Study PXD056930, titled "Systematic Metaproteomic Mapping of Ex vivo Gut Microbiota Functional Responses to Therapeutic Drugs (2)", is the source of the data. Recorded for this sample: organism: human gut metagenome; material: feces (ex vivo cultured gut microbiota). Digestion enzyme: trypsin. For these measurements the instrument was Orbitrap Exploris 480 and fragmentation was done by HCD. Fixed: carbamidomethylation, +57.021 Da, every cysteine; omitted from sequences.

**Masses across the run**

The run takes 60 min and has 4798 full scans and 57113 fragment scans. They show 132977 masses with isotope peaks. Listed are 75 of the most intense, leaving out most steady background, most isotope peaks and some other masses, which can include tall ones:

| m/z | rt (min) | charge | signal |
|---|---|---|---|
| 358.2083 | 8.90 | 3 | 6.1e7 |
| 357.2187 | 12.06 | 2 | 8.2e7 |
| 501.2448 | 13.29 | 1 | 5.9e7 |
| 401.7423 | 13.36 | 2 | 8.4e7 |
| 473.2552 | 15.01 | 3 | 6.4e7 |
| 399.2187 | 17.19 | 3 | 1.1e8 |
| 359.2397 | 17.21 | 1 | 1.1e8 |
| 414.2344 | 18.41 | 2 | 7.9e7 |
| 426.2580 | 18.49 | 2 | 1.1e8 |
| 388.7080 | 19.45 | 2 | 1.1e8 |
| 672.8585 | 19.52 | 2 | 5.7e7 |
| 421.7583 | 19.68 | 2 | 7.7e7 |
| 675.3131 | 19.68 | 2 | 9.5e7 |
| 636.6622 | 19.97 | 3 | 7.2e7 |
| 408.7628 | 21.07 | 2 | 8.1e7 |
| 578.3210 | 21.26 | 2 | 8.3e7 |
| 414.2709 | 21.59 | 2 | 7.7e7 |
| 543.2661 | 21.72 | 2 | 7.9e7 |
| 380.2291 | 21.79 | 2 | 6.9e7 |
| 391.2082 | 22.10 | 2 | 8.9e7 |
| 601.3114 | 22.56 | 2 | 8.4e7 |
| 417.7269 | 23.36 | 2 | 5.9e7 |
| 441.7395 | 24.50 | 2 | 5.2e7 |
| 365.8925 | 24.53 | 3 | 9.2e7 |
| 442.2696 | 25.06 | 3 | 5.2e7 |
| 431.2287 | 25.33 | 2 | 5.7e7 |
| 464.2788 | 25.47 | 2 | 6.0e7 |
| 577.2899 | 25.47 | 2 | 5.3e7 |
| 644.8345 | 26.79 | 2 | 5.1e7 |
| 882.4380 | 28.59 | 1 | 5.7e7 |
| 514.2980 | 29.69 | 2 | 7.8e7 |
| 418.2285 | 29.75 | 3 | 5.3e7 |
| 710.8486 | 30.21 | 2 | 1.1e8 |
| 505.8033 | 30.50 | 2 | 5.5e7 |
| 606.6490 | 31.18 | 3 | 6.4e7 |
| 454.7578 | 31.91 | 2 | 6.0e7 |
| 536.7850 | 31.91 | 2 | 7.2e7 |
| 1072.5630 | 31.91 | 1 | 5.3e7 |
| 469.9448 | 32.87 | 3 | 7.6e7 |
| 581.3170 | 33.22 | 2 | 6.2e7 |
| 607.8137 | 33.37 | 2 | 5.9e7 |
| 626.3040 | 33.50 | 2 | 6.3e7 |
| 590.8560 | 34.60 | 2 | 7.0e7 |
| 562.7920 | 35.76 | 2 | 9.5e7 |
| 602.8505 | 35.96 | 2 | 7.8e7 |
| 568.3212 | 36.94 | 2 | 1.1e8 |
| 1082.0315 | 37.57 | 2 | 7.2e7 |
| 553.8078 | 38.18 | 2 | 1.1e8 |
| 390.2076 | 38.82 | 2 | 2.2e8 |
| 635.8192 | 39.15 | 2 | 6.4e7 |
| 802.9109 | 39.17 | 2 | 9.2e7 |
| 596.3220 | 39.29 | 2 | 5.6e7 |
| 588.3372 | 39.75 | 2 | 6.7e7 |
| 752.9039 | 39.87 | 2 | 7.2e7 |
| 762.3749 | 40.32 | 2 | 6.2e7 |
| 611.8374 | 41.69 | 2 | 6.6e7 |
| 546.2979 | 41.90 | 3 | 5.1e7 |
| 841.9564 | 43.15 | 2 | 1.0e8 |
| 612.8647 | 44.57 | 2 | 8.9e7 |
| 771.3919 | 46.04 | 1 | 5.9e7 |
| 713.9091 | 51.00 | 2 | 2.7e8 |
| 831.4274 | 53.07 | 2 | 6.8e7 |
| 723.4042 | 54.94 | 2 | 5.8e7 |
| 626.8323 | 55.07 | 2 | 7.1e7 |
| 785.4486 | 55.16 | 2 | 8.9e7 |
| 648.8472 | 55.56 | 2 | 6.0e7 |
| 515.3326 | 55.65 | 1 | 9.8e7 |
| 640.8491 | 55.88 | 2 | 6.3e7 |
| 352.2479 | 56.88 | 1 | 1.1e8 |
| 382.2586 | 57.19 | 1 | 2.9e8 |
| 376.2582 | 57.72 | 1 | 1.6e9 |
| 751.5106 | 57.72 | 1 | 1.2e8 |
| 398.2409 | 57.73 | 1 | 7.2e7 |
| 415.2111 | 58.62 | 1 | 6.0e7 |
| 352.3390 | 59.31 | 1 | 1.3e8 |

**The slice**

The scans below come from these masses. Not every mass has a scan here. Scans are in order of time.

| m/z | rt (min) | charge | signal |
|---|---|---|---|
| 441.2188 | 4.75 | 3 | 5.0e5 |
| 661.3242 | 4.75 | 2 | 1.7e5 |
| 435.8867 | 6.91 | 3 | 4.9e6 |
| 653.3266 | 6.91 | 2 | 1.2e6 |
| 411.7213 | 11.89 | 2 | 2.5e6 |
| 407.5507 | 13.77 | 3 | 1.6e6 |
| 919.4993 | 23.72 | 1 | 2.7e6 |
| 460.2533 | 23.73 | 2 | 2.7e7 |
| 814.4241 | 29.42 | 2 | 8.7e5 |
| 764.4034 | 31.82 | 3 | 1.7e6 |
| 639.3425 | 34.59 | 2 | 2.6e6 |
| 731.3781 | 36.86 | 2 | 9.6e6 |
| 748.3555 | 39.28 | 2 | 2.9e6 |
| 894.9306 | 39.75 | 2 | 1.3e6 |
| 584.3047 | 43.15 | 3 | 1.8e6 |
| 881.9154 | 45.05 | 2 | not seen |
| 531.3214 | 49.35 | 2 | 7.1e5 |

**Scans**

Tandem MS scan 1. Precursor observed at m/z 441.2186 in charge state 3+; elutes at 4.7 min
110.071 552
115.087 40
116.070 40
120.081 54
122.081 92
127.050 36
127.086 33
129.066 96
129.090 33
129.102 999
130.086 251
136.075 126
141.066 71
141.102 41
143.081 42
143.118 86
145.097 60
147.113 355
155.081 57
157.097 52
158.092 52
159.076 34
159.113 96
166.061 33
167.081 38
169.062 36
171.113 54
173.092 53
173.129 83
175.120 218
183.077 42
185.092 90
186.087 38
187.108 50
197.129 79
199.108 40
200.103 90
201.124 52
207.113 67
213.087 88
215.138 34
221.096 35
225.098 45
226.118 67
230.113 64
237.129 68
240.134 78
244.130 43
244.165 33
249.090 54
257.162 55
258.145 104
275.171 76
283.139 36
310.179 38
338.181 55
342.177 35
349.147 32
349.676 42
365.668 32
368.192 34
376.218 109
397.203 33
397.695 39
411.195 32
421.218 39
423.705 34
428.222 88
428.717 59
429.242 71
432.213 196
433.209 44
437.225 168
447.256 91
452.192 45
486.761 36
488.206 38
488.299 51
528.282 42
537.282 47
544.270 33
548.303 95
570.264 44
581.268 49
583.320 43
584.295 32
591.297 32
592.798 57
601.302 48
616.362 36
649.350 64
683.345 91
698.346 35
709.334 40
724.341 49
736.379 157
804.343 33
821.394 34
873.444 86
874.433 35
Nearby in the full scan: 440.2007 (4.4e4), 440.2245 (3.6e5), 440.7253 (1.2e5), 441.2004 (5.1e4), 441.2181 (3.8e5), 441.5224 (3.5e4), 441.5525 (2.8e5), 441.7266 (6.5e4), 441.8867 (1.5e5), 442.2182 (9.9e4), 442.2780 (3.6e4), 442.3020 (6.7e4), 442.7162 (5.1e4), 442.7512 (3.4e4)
Marked peaks: 147.113 (y1 +K) | 275.171 (y2 +Q) | 376.218 (y3 +T) | 447.256 (y4 +A) | 548.303 (y5 +T) | 649.350 (y6 +T) | 736.379 (y7 +S) | 873.444 (y8 +H) | 437.225 (y8^2) | 486.761 (y9^2 +V) | 537.282 (y10^2 +T) | 249.090 (b2 +M(+15.99)T) | 129.102 (y1-H2O) | 130.086 (y1-NH3) | 257.162 (y2-H2O) | 258.145 (y2-NH3) | 429.242 (y4-H2O) | 428.222 (y8-H2O^2) | 528.282 (y10-H2O^2) | 185.092 (b2-CH4SO) | 221.096 (a2) | 338.181 (TVH internal) | 110.071 (imm H)
Candidate: M(+15.99)TTVHSTTATQK, probability 0.99

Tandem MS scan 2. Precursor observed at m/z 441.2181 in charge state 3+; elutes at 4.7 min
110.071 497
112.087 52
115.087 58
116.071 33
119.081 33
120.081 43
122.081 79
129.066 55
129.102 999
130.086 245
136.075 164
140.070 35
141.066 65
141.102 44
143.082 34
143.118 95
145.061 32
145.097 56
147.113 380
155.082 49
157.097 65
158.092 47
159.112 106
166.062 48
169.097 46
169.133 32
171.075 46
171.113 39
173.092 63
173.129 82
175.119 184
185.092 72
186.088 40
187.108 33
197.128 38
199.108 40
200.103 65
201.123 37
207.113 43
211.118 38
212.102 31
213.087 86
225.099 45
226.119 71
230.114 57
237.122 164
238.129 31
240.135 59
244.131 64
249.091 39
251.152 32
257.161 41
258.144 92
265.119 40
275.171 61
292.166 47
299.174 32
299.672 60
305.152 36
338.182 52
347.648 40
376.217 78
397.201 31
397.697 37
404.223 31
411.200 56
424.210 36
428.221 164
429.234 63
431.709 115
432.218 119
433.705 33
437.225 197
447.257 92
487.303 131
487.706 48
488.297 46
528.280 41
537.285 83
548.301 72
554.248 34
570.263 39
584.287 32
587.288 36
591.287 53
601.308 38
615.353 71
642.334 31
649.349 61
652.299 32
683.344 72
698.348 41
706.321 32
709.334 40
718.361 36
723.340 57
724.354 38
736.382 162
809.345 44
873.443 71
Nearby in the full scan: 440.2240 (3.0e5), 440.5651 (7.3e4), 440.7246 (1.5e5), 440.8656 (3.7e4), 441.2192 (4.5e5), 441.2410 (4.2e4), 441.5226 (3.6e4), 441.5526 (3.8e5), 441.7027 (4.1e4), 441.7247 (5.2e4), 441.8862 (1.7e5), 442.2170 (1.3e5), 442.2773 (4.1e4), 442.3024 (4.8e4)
The same precursor as scan 1 and at about the same time. The peaks in common include scan 1's y3, y4, y5, y6, y7, y8, y8^2 and y10^2.
Marked peaks: 147.113 (y1 +K) | 275.171 (y2 +Q) | 376.217 (y3 +T) | 447.257 (y4 +A) | 548.301 (y5 +T) | 649.349 (y6 +T) | 736.382 (y7 +S) | 873.443 (y8 +H) | 437.225 (y8^2) | 537.285 (y10^2 +TV) | 249.091 (b2 +M(+15.99)T) | 129.102 (y1-H2O) | 130.086 (y1-NH3) | 257.161 (y2-H2O) | 258.144 (y2-NH3) | 718.361 (y7-H2O) | 428.221 (y8-H2O^2) | 528.280 (y10-H2O^2) | 185.092 (b2-CH4SO) | 338.182 (TVH internal) | 110.071 (imm H)
Candidate: M(+15.99)TTVHSTTATQK, probability 0.99

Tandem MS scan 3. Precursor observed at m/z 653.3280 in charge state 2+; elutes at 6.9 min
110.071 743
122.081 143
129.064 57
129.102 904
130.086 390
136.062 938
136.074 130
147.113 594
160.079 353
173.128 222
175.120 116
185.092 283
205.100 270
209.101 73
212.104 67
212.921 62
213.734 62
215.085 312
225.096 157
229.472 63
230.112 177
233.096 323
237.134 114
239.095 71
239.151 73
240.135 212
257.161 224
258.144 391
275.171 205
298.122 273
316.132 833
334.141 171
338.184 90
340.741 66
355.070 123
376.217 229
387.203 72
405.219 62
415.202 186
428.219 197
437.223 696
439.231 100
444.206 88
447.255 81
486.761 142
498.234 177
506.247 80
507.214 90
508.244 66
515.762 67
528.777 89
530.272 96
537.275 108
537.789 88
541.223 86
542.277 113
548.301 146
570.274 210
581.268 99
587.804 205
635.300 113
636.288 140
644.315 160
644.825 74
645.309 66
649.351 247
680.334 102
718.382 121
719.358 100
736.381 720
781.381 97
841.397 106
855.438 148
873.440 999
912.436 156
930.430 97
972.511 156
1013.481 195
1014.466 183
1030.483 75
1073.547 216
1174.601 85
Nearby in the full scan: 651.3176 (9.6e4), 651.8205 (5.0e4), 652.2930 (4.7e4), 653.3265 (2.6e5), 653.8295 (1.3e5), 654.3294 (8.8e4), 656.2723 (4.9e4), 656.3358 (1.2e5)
Relative to scan 2, this peptide measures about 15.99 Da lighter. Shared peaks include scan 2's y3, y4, y5, y6, y7, y8, y8^2 and y10^2. Moved by the same mass: that scan's b2 to 233.096.
Marked peaks: 147.113 (y1 +K) | 275.171 (y2 +Q) | 376.217 (y3 +T) | 447.255 (y4 +A) | 548.301 (y5 +T) | 649.351 (y6 +T) | 736.381 (y7 +S) | 873.440 (y8 +H) | 437.223 (y8^2) | 972.511 (y9 +V) | 486.761 (y9^2) | 1073.547 (y10 +T) | 537.275 (y10^2) | 1174.601 (y11 +T) | 587.804 (y11^2) | 233.096 (b2 +MT) | 334.141 (b3 +T) | 570.274 (b5 +VH) | 930.430 (b9) | 129.102 (y1-H2O) | 130.086 (y1-NH3) | 257.161 (y2-H2O) | 258.144 (y2-NH3) | 719.358 (y7-NH3) | 855.438 (y8-H2O) | 428.219 (y8-H2O^2) | 215.085 (b2-H2O) | 316.132 (b3-H2O) | 415.202 (b4-H2O) | 1013.481 (b10-H2O) | 205.100 (a2) | 542.277 (a5) | 644.315 (precursor-H2O^2) | 212.104 (TQ-H2O internal) | 225.096 (HS internal) | 230.112 (TQ internal) | 237.134 (VH internal) | 338.184 (TVH internal) | 439.231 (TTVH internal) | 110.071 (imm H)
Candidate: MTTVHSTTATQK, probability 0.99

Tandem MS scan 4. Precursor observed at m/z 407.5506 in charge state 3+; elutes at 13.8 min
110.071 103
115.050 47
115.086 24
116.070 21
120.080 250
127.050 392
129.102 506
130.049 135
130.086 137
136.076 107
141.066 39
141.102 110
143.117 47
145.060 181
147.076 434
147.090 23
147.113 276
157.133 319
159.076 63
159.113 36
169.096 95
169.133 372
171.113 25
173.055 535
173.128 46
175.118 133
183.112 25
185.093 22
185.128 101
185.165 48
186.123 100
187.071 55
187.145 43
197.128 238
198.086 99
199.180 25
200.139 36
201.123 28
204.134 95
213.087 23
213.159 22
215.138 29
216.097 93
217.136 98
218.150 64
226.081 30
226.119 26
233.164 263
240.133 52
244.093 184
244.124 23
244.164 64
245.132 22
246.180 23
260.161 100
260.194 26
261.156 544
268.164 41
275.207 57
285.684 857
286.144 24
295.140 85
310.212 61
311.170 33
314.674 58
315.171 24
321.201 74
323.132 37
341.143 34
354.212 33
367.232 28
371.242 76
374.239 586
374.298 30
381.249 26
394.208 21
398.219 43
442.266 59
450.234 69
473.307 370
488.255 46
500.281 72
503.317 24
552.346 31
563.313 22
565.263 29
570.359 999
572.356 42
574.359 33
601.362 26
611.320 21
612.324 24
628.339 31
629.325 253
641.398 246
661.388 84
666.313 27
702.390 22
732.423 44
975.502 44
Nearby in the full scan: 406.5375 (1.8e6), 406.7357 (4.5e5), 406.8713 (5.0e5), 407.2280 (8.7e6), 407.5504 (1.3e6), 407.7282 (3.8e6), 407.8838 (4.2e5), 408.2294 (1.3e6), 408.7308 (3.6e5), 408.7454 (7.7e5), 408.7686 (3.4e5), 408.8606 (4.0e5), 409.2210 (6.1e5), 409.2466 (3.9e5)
Marked peaks: 147.113 (y1 +K) | 275.207 (y2 +K) | 503.317 (y4 +VE) | 574.359 (y5 +A) | 661.388 (y6 +S) | 732.423 (y7 +A) | 975.502 (y10 +GGE) | 488.255 (y10^2) | 245.132 (b2 +IM) | 129.102 (y1-H2O) | 130.086 (y1-NH3) | 217.136 (a2)
Candidate: IMGGEASAVEKK selected as M+1, probability 0.90

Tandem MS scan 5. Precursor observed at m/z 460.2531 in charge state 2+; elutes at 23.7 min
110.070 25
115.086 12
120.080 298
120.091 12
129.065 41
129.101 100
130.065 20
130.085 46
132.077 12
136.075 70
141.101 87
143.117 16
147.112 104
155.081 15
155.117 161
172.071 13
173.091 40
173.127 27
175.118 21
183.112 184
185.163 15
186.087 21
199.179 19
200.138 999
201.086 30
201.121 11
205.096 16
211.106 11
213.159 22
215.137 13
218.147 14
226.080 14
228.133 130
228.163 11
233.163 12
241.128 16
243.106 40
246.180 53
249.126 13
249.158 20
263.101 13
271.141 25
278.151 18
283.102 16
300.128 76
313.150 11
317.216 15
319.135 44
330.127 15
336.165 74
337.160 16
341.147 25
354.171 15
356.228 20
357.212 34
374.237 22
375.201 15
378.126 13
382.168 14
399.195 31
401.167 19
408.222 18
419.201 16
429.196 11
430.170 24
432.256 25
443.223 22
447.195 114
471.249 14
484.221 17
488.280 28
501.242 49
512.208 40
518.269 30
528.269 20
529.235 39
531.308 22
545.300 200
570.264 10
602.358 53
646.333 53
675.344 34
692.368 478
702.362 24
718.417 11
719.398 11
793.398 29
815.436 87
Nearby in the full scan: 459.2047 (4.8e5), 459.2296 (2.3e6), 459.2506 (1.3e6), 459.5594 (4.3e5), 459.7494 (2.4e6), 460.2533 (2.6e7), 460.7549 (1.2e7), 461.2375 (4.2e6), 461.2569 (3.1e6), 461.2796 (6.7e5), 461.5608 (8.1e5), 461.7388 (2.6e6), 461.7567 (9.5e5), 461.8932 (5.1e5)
Marked peaks: 147.112 (y1 +K) | 246.180 (y2 +V) | 374.237 (y3 +Q) | 488.280 (y4 +N) | 545.300 (y5 +G) | 692.368 (y6 +F) | 228.133 (b2 +NI) | 375.201 (b3 +F) | 129.101 (y1-H2O) | 130.085 (y1-NH3) | 356.228 (y3-H2O) | 357.212 (y3-NH3) | 471.249 (y4-NH3) | 528.269 (y5-NH3) | 675.344 (y6-NH3) | 211.106 (b2-NH3) | 529.235 (b5-NH3) | 200.138 (a2) | 172.071 (GN internal) | 205.096 (FG internal) | 243.106 (NQ internal) | 300.128 (GNQ internal) | 399.195 (GNQV internal) | 447.195 (FGNQ internal) | 120.080 (imm F)
Candidate: NIFGNQVK, probability 0.99

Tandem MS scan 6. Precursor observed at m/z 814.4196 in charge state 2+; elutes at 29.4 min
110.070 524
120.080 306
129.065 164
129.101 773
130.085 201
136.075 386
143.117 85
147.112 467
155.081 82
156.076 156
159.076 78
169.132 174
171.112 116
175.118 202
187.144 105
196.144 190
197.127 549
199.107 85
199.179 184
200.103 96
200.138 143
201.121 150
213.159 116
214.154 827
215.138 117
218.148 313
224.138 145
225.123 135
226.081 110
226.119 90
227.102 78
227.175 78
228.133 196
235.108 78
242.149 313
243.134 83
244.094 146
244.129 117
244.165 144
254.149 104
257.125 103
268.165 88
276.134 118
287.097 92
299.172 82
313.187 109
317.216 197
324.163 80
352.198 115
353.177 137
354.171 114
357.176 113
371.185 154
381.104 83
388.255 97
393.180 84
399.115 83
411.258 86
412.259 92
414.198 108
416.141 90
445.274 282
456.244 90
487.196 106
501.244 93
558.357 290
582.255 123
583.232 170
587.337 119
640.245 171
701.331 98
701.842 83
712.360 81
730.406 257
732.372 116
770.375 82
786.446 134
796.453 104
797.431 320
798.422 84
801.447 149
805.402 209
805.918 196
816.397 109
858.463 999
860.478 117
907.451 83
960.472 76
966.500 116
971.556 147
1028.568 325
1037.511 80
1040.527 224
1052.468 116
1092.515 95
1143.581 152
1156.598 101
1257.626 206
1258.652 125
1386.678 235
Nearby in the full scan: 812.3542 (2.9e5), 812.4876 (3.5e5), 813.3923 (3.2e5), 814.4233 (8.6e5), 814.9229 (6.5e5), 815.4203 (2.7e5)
Marked peaks: 147.112 (y1 +K) | 218.148 (y2 +A) | 317.216 (y3 +V) | 388.255 (y4 +A) | 445.274 (y5 +G) | 558.357 (y6 +I) | 730.406 (y8 +GD) | 801.447 (y9 +A) | 858.463 (y10 +G) | 971.556 (y11 +I) | 1028.568 (y12 +G) | 1143.581 (y13 +D) | 1257.626 (y14 +N) | 1386.678 (y15 +E) | 242.149 (b2 +QI) | 371.185 (b3 +E) | 129.101 (y1-H2O) | 130.085 (y1-NH3) | 200.138 (y2-H2O) | 201.121 (y2-NH3) | 224.138 (b2-H2O) | 225.123 (b2-NH3) | 353.177 (b3-H2O) | 582.255 (b5-H2O) | 583.232 (b5-NH3) | 1052.468 (b11-H2O) | 214.154 (a2) | 805.402 (precursor-H2O^2) | 129.065 (GA internal) | 143.117 (GI-CO internal) | 171.112 (GI internal) | 215.138 (IE-CO internal) | 226.081 (EN-H2O internal) | 228.133 (GIG internal) | 243.134 (IE internal) | 244.094 (EN internal) | 287.097 (NDG internal) | 299.172 (GIGA internal) | 357.176 (IEN internal) | 416.141 (ENDG internal)
Candidate: QIENDGIGAGDIGAVAK, probability 0.99

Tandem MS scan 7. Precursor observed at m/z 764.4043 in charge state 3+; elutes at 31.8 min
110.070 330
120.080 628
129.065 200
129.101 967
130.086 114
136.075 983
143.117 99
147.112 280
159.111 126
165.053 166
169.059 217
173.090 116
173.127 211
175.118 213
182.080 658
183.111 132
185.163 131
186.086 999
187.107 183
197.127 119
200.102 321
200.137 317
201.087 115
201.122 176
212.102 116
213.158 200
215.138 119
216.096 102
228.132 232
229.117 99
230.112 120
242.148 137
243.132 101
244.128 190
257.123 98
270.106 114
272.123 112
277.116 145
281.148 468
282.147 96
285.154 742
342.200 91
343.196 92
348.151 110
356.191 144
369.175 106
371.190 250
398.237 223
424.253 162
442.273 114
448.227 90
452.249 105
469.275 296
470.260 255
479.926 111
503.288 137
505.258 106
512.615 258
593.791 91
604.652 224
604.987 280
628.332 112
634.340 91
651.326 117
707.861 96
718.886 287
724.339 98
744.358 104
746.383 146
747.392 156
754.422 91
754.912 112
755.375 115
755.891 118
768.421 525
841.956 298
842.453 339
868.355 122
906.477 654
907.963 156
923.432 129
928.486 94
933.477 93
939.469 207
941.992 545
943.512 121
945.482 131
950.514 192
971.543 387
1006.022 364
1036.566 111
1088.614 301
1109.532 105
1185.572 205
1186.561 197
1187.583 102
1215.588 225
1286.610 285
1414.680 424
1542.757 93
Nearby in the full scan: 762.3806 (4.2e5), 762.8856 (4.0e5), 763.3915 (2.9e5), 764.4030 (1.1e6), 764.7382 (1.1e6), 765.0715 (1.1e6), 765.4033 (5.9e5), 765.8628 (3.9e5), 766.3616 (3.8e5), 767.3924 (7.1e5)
Marked peaks: 182.080 (y1 +Y) | 281.148 (y2 +V) | 186.086 (b2 +GQ) | 285.154 (b3 +V) | 398.237 (b4 +L) | 469.275 (b5 +A) | 1088.614 (b11) | 718.886 (b14^2 +PHN) | 768.421 (b15^2 +V) | 841.956 (b16^2 +F) | 906.477 (b17^2 +E) | 941.992 (b18^2 +A) | 1006.022 (b19^2 +Q) | 1185.572 (y10-H2O) | 169.059 (b2-NH3) | 452.249 (b5-NH3) | 933.477 (b18-NH3^2) | 173.090 (EA-CO internal) | 173.127 (TV-CO internal) | 183.111 (TV-H2O internal) | 185.163 (VL-CO internal) | 200.102 (AQ internal) | 200.137 (AK internal) | 201.087 (EA internal) | 201.122 (TV internal) | 213.158 (VL internal) | 228.132 (QV internal) | 277.116 (FE internal) | 348.151 (FEA internal) | 448.227 (PHNV internal) | 724.339 (PHNVFE internal) | 110.070 (imm H) | 120.080 (imm F) | 136.075 (imm Y) | 842.453 (b16^2 iso1)
Candidate: GQVLAKPGTVHPHNVFEAQVY, probability 0.99

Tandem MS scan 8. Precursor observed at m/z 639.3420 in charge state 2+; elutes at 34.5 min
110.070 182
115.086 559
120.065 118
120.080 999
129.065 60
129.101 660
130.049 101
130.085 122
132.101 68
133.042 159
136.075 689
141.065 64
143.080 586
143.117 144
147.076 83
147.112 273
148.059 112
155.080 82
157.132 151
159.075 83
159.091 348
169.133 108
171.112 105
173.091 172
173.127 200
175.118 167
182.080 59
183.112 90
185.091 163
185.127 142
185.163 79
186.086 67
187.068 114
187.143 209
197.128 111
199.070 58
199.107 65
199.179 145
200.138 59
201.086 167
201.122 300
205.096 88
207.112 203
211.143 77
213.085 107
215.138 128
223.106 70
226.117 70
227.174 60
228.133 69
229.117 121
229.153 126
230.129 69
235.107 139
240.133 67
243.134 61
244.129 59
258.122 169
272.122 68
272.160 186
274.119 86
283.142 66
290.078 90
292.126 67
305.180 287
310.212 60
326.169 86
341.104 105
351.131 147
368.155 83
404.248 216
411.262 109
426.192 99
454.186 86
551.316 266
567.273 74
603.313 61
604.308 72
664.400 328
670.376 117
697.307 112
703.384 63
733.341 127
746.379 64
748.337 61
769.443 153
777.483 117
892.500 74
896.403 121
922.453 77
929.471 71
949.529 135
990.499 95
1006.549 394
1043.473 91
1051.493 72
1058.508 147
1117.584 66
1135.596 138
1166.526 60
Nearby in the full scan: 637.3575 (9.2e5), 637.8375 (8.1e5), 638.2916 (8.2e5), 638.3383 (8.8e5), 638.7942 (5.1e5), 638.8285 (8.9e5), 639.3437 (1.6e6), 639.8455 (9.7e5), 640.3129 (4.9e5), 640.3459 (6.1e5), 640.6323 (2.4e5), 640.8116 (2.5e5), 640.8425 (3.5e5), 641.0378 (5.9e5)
Marked peaks: 147.112 (y1 +K) | 305.180 (y3 +GT) | 404.248 (y4 +V) | 551.316 (y5 +F) | 664.400 (y6 +L) | 777.483 (y7 +I) | 892.500 (y8 +D) | 949.529 (y9 +G) | 1006.549 (y10 +G) | 1135.596 (y11 +E) | 143.080 (b2 +AA) | 272.122 (b3 +E) | 129.101 (y1-H2O) | 130.085 (y1-NH3) | 1117.584 (y11-H2O) | 368.155 (b5-H2O) | 115.086 (a2) | 244.129 (a3) | 120.080 (imm F)
Candidate: AAEGGDILFVGTK, probability 0.99

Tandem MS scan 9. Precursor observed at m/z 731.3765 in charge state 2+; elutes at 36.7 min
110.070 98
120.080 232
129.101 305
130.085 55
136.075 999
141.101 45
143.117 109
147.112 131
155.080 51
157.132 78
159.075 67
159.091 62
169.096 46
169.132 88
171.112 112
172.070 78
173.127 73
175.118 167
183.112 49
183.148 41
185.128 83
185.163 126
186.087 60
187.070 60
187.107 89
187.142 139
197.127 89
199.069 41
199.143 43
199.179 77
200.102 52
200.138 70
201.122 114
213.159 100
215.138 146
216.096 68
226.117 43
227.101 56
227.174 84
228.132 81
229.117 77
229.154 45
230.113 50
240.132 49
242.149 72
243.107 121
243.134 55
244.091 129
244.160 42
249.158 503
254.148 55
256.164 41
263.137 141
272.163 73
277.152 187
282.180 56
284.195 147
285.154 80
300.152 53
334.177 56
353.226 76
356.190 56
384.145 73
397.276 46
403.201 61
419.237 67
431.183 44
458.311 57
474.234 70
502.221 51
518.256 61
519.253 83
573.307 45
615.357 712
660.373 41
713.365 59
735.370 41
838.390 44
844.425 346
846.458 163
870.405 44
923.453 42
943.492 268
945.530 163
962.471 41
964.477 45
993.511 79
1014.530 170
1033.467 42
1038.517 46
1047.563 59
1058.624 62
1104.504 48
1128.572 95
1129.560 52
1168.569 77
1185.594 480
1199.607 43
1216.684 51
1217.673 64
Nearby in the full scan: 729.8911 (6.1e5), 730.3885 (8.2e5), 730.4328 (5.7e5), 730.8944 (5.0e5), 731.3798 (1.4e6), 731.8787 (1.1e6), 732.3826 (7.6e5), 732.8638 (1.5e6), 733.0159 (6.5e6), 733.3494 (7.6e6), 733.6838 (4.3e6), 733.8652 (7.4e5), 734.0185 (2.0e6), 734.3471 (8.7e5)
Marked peaks: 263.137 (y2 +PF) | 419.237 (y3 +R) | 615.357 (y5 +PV) | 844.425 (y7 +ND) | 943.492 (y8 +V) | 1014.530 (y9 +A) | 1128.572 (y10 +N) | 1185.594 (y11 +G) | 277.152 (b2 +YL) | 334.177 (b3 +G) | 519.253 (b5 +NA) | 1199.607 (b11) | 1168.569 (y11-NH3) | 502.221 (b5-NH3) | 249.158 (a2) | 143.117 (LG-CO internal) | 169.132 (PV-CO internal) | 171.112 (LG internal) | 172.070 (GN internal) | 186.087 (NA internal) | 197.127 (PV internal) | 243.107 (GNA internal) | 285.154 (LGN internal) | 353.226 (PVR internal) | 356.190 (LGNA internal) | 120.080 (imm F) | 136.075 (imm Y)
Candidate: YLGNAVNDPVRPF, probability 0.99

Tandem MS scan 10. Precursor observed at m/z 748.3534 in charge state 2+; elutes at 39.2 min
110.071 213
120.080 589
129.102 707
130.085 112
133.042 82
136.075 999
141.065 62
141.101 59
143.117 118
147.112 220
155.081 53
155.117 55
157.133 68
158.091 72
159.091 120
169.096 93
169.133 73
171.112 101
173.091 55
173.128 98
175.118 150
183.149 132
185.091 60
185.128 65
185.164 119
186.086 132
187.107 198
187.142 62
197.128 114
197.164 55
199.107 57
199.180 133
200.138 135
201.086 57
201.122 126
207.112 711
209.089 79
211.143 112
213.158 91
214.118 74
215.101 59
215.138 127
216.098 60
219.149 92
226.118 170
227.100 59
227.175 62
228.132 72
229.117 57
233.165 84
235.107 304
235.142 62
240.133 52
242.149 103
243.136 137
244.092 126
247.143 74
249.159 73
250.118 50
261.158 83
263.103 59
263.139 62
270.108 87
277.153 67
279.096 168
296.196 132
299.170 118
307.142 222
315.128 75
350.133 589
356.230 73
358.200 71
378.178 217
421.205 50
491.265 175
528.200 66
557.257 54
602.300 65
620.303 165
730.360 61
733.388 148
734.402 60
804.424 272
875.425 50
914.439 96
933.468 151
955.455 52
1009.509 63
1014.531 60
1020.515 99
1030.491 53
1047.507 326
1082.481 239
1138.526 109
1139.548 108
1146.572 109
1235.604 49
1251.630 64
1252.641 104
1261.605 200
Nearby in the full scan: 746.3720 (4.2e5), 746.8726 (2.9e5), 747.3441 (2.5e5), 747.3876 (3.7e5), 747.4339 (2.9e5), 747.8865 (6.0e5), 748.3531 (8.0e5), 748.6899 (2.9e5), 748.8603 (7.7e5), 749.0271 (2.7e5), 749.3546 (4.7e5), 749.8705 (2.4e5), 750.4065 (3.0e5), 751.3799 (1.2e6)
Marked peaks: 147.112 (y1 +K) | 307.142 (y2 +C) | 378.178 (y3 +A) | 491.265 (y4 +L) | 620.303 (y5 +E) | 733.388 (y6 +L) | 804.424 (y7 +A) | 933.468 (y8 +E) | 1047.507 (y9 +N) | 1146.572 (y10 +V) | 1261.605 (y11 +D) | 235.107 (b2 +AY) | 350.133 (b3 +D) | 129.102 (y1-H2O) | 130.085 (y1-NH3) | 1030.491 (y9-NH3) | 207.112 (a2) | 315.128 (NEA internal) | 133.042 (imm C(cam)) | 136.075 (imm Y)
Candidate: AYDVNEALELACK, probability 0.90

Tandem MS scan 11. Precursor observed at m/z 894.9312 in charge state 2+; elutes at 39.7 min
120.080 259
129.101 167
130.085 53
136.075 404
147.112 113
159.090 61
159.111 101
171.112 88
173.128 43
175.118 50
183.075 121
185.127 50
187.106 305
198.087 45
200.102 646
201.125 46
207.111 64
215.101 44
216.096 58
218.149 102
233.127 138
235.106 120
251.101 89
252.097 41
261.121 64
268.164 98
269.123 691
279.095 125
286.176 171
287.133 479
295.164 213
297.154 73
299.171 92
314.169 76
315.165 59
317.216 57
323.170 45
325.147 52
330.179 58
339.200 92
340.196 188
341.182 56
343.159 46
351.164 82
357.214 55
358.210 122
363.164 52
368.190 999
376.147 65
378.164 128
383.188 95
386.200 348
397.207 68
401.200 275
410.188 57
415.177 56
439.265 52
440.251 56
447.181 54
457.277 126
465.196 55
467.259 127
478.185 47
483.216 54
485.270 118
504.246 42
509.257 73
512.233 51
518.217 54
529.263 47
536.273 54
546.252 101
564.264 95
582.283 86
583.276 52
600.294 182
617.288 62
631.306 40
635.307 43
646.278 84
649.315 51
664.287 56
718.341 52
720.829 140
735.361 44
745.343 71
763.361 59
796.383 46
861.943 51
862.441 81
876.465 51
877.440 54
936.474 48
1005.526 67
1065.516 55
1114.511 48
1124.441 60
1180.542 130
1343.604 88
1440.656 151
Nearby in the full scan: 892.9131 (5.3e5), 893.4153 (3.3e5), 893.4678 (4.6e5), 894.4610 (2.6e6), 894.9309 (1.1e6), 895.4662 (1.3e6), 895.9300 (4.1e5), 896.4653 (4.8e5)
Marked peaks: 147.112 (y1 +K) | 218.149 (y2 +A) | 317.216 (y3 +V) | 936.474 (y8) | 1065.516 (y9 +E) | 1180.542 (y10 +D) | 1343.604 (y11 +Y) | 1440.656 (y12 +P) | 720.829 (y12^2) | 235.106 (b2 +FS) | 129.101 (y1-H2O) | 130.085 (y1-NH3) | 201.125 (y2-NH3) | 330.179 (b3-H2O) | 207.111 (a2) | 120.080 (imm F) | 136.075 (imm Y)
Candidate: FSLPYDEDQYNVVAK selected as M+1, probability 0.99

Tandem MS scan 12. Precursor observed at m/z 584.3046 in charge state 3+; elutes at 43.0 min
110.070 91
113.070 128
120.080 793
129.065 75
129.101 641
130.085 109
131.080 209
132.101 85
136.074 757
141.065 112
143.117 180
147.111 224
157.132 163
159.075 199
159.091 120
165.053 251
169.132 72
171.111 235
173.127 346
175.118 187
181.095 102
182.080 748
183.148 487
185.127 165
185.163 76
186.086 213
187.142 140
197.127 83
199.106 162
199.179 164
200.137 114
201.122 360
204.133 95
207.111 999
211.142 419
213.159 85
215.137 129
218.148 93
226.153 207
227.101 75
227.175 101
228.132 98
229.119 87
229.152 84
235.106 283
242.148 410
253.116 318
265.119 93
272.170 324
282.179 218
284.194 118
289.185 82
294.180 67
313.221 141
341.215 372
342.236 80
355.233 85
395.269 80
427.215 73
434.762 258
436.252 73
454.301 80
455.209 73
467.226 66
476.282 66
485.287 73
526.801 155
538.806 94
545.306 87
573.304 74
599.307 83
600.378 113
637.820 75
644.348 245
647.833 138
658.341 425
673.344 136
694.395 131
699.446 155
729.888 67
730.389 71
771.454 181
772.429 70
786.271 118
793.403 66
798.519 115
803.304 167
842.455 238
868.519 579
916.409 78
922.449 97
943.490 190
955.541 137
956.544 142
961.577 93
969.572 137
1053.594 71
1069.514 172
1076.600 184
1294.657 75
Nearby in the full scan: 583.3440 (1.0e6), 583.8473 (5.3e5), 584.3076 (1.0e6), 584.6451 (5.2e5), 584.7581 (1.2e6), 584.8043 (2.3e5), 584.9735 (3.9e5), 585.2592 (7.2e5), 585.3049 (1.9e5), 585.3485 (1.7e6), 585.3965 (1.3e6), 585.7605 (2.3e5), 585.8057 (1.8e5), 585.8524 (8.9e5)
Marked peaks: 147.111 (y1 +K) | 218.148 (y2 +A) | 289.185 (y3 +A) | 436.252 (y4 +F) | 793.403 (y7 +EDL) | 922.449 (y8 +E) | 1069.514 (y9 +F) | 599.307 (y10^2 +K) | 1294.657 (y11 +P) | 647.833 (y11^2) | 159.075 (b2 +GT) | 129.101 (y1-H2O) | 130.085 (y1-NH3) | 200.137 (y2-H2O) | 201.122 (y2-NH3) | 141.065 (b2-H2O) | 131.080 (a2) | 120.080 (imm F)
Candidate: GTGQLPKFEEDLFAAK, probability 0.99

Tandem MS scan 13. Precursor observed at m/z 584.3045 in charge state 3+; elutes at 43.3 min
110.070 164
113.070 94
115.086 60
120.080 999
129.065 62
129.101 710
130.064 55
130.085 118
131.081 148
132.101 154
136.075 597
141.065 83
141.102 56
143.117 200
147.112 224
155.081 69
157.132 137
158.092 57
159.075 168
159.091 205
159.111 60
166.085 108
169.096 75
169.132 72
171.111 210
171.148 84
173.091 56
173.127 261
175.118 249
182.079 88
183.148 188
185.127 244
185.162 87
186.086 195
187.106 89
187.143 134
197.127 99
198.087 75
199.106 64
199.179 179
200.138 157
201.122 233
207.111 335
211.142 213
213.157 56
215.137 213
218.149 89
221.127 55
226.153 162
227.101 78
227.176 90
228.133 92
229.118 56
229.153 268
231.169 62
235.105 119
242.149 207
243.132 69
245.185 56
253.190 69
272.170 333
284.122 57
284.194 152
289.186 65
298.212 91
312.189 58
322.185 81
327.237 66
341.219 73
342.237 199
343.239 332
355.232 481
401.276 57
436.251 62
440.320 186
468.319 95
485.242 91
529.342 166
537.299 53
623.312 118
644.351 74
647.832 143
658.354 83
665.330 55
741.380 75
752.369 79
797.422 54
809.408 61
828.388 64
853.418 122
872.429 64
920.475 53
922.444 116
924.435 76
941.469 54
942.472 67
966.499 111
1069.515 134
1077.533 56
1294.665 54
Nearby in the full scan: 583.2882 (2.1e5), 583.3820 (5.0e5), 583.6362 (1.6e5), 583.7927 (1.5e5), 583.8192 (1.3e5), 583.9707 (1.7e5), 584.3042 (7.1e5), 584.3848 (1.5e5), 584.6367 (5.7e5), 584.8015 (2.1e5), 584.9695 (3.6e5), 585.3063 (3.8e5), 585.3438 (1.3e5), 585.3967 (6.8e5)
Same precursor as scan 12 and at about the same time. The peaks in common include that scan's y1, y2, y3, y4, y8, y9, y11 and y11^2.
Marked peaks: 147.112 (y1 +K) | 218.149 (y2 +A) | 289.186 (y3 +A) | 436.251 (y4 +F) | 922.444 (y8) | 1069.515 (y9 +F) | 1294.665 (y11 +PK) | 647.832 (y11^2) | 159.075 (b2 +GT) | 129.101 (y1-H2O) | 130.085 (y1-NH3) | 200.138 (y2-H2O) | 201.122 (y2-NH3) | 141.065 (b2-H2O) | 198.087 (b3-H2O) | 941.469 (b9-NH3) | 131.081 (a2) | 120.080 (imm F)
Candidate: GTGQLPKFEEDLFAAK, probability 0.98

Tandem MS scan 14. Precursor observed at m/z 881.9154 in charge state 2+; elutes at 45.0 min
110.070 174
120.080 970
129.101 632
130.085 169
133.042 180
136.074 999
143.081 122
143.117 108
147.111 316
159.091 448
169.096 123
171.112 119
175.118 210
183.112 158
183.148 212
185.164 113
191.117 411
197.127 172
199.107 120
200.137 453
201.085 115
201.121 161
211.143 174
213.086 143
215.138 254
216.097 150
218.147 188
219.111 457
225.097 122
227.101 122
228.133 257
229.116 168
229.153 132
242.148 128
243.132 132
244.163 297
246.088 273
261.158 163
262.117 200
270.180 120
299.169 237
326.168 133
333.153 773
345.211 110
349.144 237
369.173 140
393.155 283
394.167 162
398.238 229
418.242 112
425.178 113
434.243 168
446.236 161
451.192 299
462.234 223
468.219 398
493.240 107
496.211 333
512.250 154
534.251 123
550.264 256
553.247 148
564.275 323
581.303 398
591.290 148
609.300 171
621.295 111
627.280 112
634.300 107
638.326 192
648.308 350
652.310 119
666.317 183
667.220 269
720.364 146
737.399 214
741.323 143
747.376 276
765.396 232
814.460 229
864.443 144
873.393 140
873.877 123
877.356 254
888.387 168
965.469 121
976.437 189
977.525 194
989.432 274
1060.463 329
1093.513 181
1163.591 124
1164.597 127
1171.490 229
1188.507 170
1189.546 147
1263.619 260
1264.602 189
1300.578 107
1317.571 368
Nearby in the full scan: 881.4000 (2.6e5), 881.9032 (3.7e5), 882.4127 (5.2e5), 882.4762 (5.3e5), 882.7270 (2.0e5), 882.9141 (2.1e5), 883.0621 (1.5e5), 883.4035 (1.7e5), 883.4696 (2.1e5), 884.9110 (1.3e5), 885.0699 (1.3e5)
Marked peaks: 147.111 (y1 +K) | 218.147 (y2 +A) | 512.250 (y4 +YM) | 627.280 (y5 +D) | 741.323 (y6 +N) | 888.387 (y7 +F) | 989.432 (y8 +T) | 1060.463 (y9 +A) | 1317.571 (y11 +EQ) | 219.111 (b2 +AF) | 333.153 (b3 +N) | 446.236 (b4 +I) | 129.101 (y1-H2O) | 130.085 (y1-NH3) | 200.137 (y2-H2O) | 201.121 (y2-NH3) | 1171.490 (y10-NH3) | 191.117 (a2) | 418.242 (a4) | 873.393 (precursor-NH3^2) | 120.080 (imm F) | 136.074 (imm Y)
Candidate: AFNIEQATFNDYMAK, probability 0.90

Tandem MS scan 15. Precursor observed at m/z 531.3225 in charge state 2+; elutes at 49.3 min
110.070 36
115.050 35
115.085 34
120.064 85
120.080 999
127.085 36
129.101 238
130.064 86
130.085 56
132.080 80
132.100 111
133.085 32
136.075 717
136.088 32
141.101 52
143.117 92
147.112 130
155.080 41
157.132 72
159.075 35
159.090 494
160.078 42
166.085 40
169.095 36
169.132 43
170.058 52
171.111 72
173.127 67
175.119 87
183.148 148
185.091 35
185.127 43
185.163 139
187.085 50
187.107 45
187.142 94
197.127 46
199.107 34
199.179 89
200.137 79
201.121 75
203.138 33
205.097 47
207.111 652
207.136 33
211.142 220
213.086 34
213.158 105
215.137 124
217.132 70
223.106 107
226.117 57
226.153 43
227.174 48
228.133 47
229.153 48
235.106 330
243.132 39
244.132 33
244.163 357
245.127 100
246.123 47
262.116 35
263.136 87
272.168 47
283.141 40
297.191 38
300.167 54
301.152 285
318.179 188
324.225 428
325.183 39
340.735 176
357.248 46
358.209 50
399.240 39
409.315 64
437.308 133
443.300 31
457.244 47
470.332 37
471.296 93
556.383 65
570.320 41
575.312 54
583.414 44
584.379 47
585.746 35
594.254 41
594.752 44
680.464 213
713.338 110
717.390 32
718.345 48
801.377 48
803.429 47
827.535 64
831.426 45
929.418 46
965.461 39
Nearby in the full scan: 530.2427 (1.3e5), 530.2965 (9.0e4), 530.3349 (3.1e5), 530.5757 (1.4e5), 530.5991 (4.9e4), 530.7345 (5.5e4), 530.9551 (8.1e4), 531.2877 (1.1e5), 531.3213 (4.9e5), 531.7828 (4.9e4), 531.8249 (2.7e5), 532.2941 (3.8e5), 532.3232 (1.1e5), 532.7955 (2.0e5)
Marked peaks: 147.112 (y1 +K) | 244.163 (y2 +P) | 357.248 (y3 +I) | 470.332 (y4 +L) | 583.414 (y5 +L) | 680.464 (y6 +P) | 340.735 (y6^2) | 827.535 (y7 +F) | 235.106 (b2 +AY) | 129.101 (y1-H2O) | 130.085 (y1-NH3) | 226.153 (y2-H2O) | 207.111 (a2) | 324.225 (PLL internal) | 358.209 (FPL internal) | 437.308 (PLLI internal) | 471.296 (FPLL internal) | 120.080 (imm F) | 136.075 (imm Y)
Candidate: AYFPLLIPK, probability 0.99

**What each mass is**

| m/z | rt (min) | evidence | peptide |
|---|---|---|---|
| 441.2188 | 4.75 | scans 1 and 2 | M(+15.99)TTVHSTTATQK |
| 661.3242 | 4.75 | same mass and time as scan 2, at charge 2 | M(+15.99)TTVHSTTATQK |
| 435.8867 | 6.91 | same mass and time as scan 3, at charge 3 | MTTVHSTTATQK |
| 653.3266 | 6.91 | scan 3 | MTTVHSTTATQK |
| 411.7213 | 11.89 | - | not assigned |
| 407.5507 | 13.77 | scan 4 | IMGGEASAVEKK selected as M+1 |
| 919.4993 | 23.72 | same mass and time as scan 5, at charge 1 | NIFGNQVK |
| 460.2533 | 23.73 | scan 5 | NIFGNQVK |
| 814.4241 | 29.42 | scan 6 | QIENDGIGAGDIGAVAK |
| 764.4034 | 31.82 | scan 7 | GQVLAKPGTVHPHNVFEAQVY |
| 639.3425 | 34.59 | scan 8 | AAEGGDILFVGTK |
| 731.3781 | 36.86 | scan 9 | YLGNAVNDPVRPF |
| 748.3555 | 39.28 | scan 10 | AYDVNEALELACK |
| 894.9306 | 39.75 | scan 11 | FSLPYDEDQYNVVAK selected as M+1 |
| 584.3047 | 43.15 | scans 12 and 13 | GTGQLPKFEEDLFAAK |
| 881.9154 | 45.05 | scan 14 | AFNIEQATFNDYMAK |
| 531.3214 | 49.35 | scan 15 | AYFPLLIPK |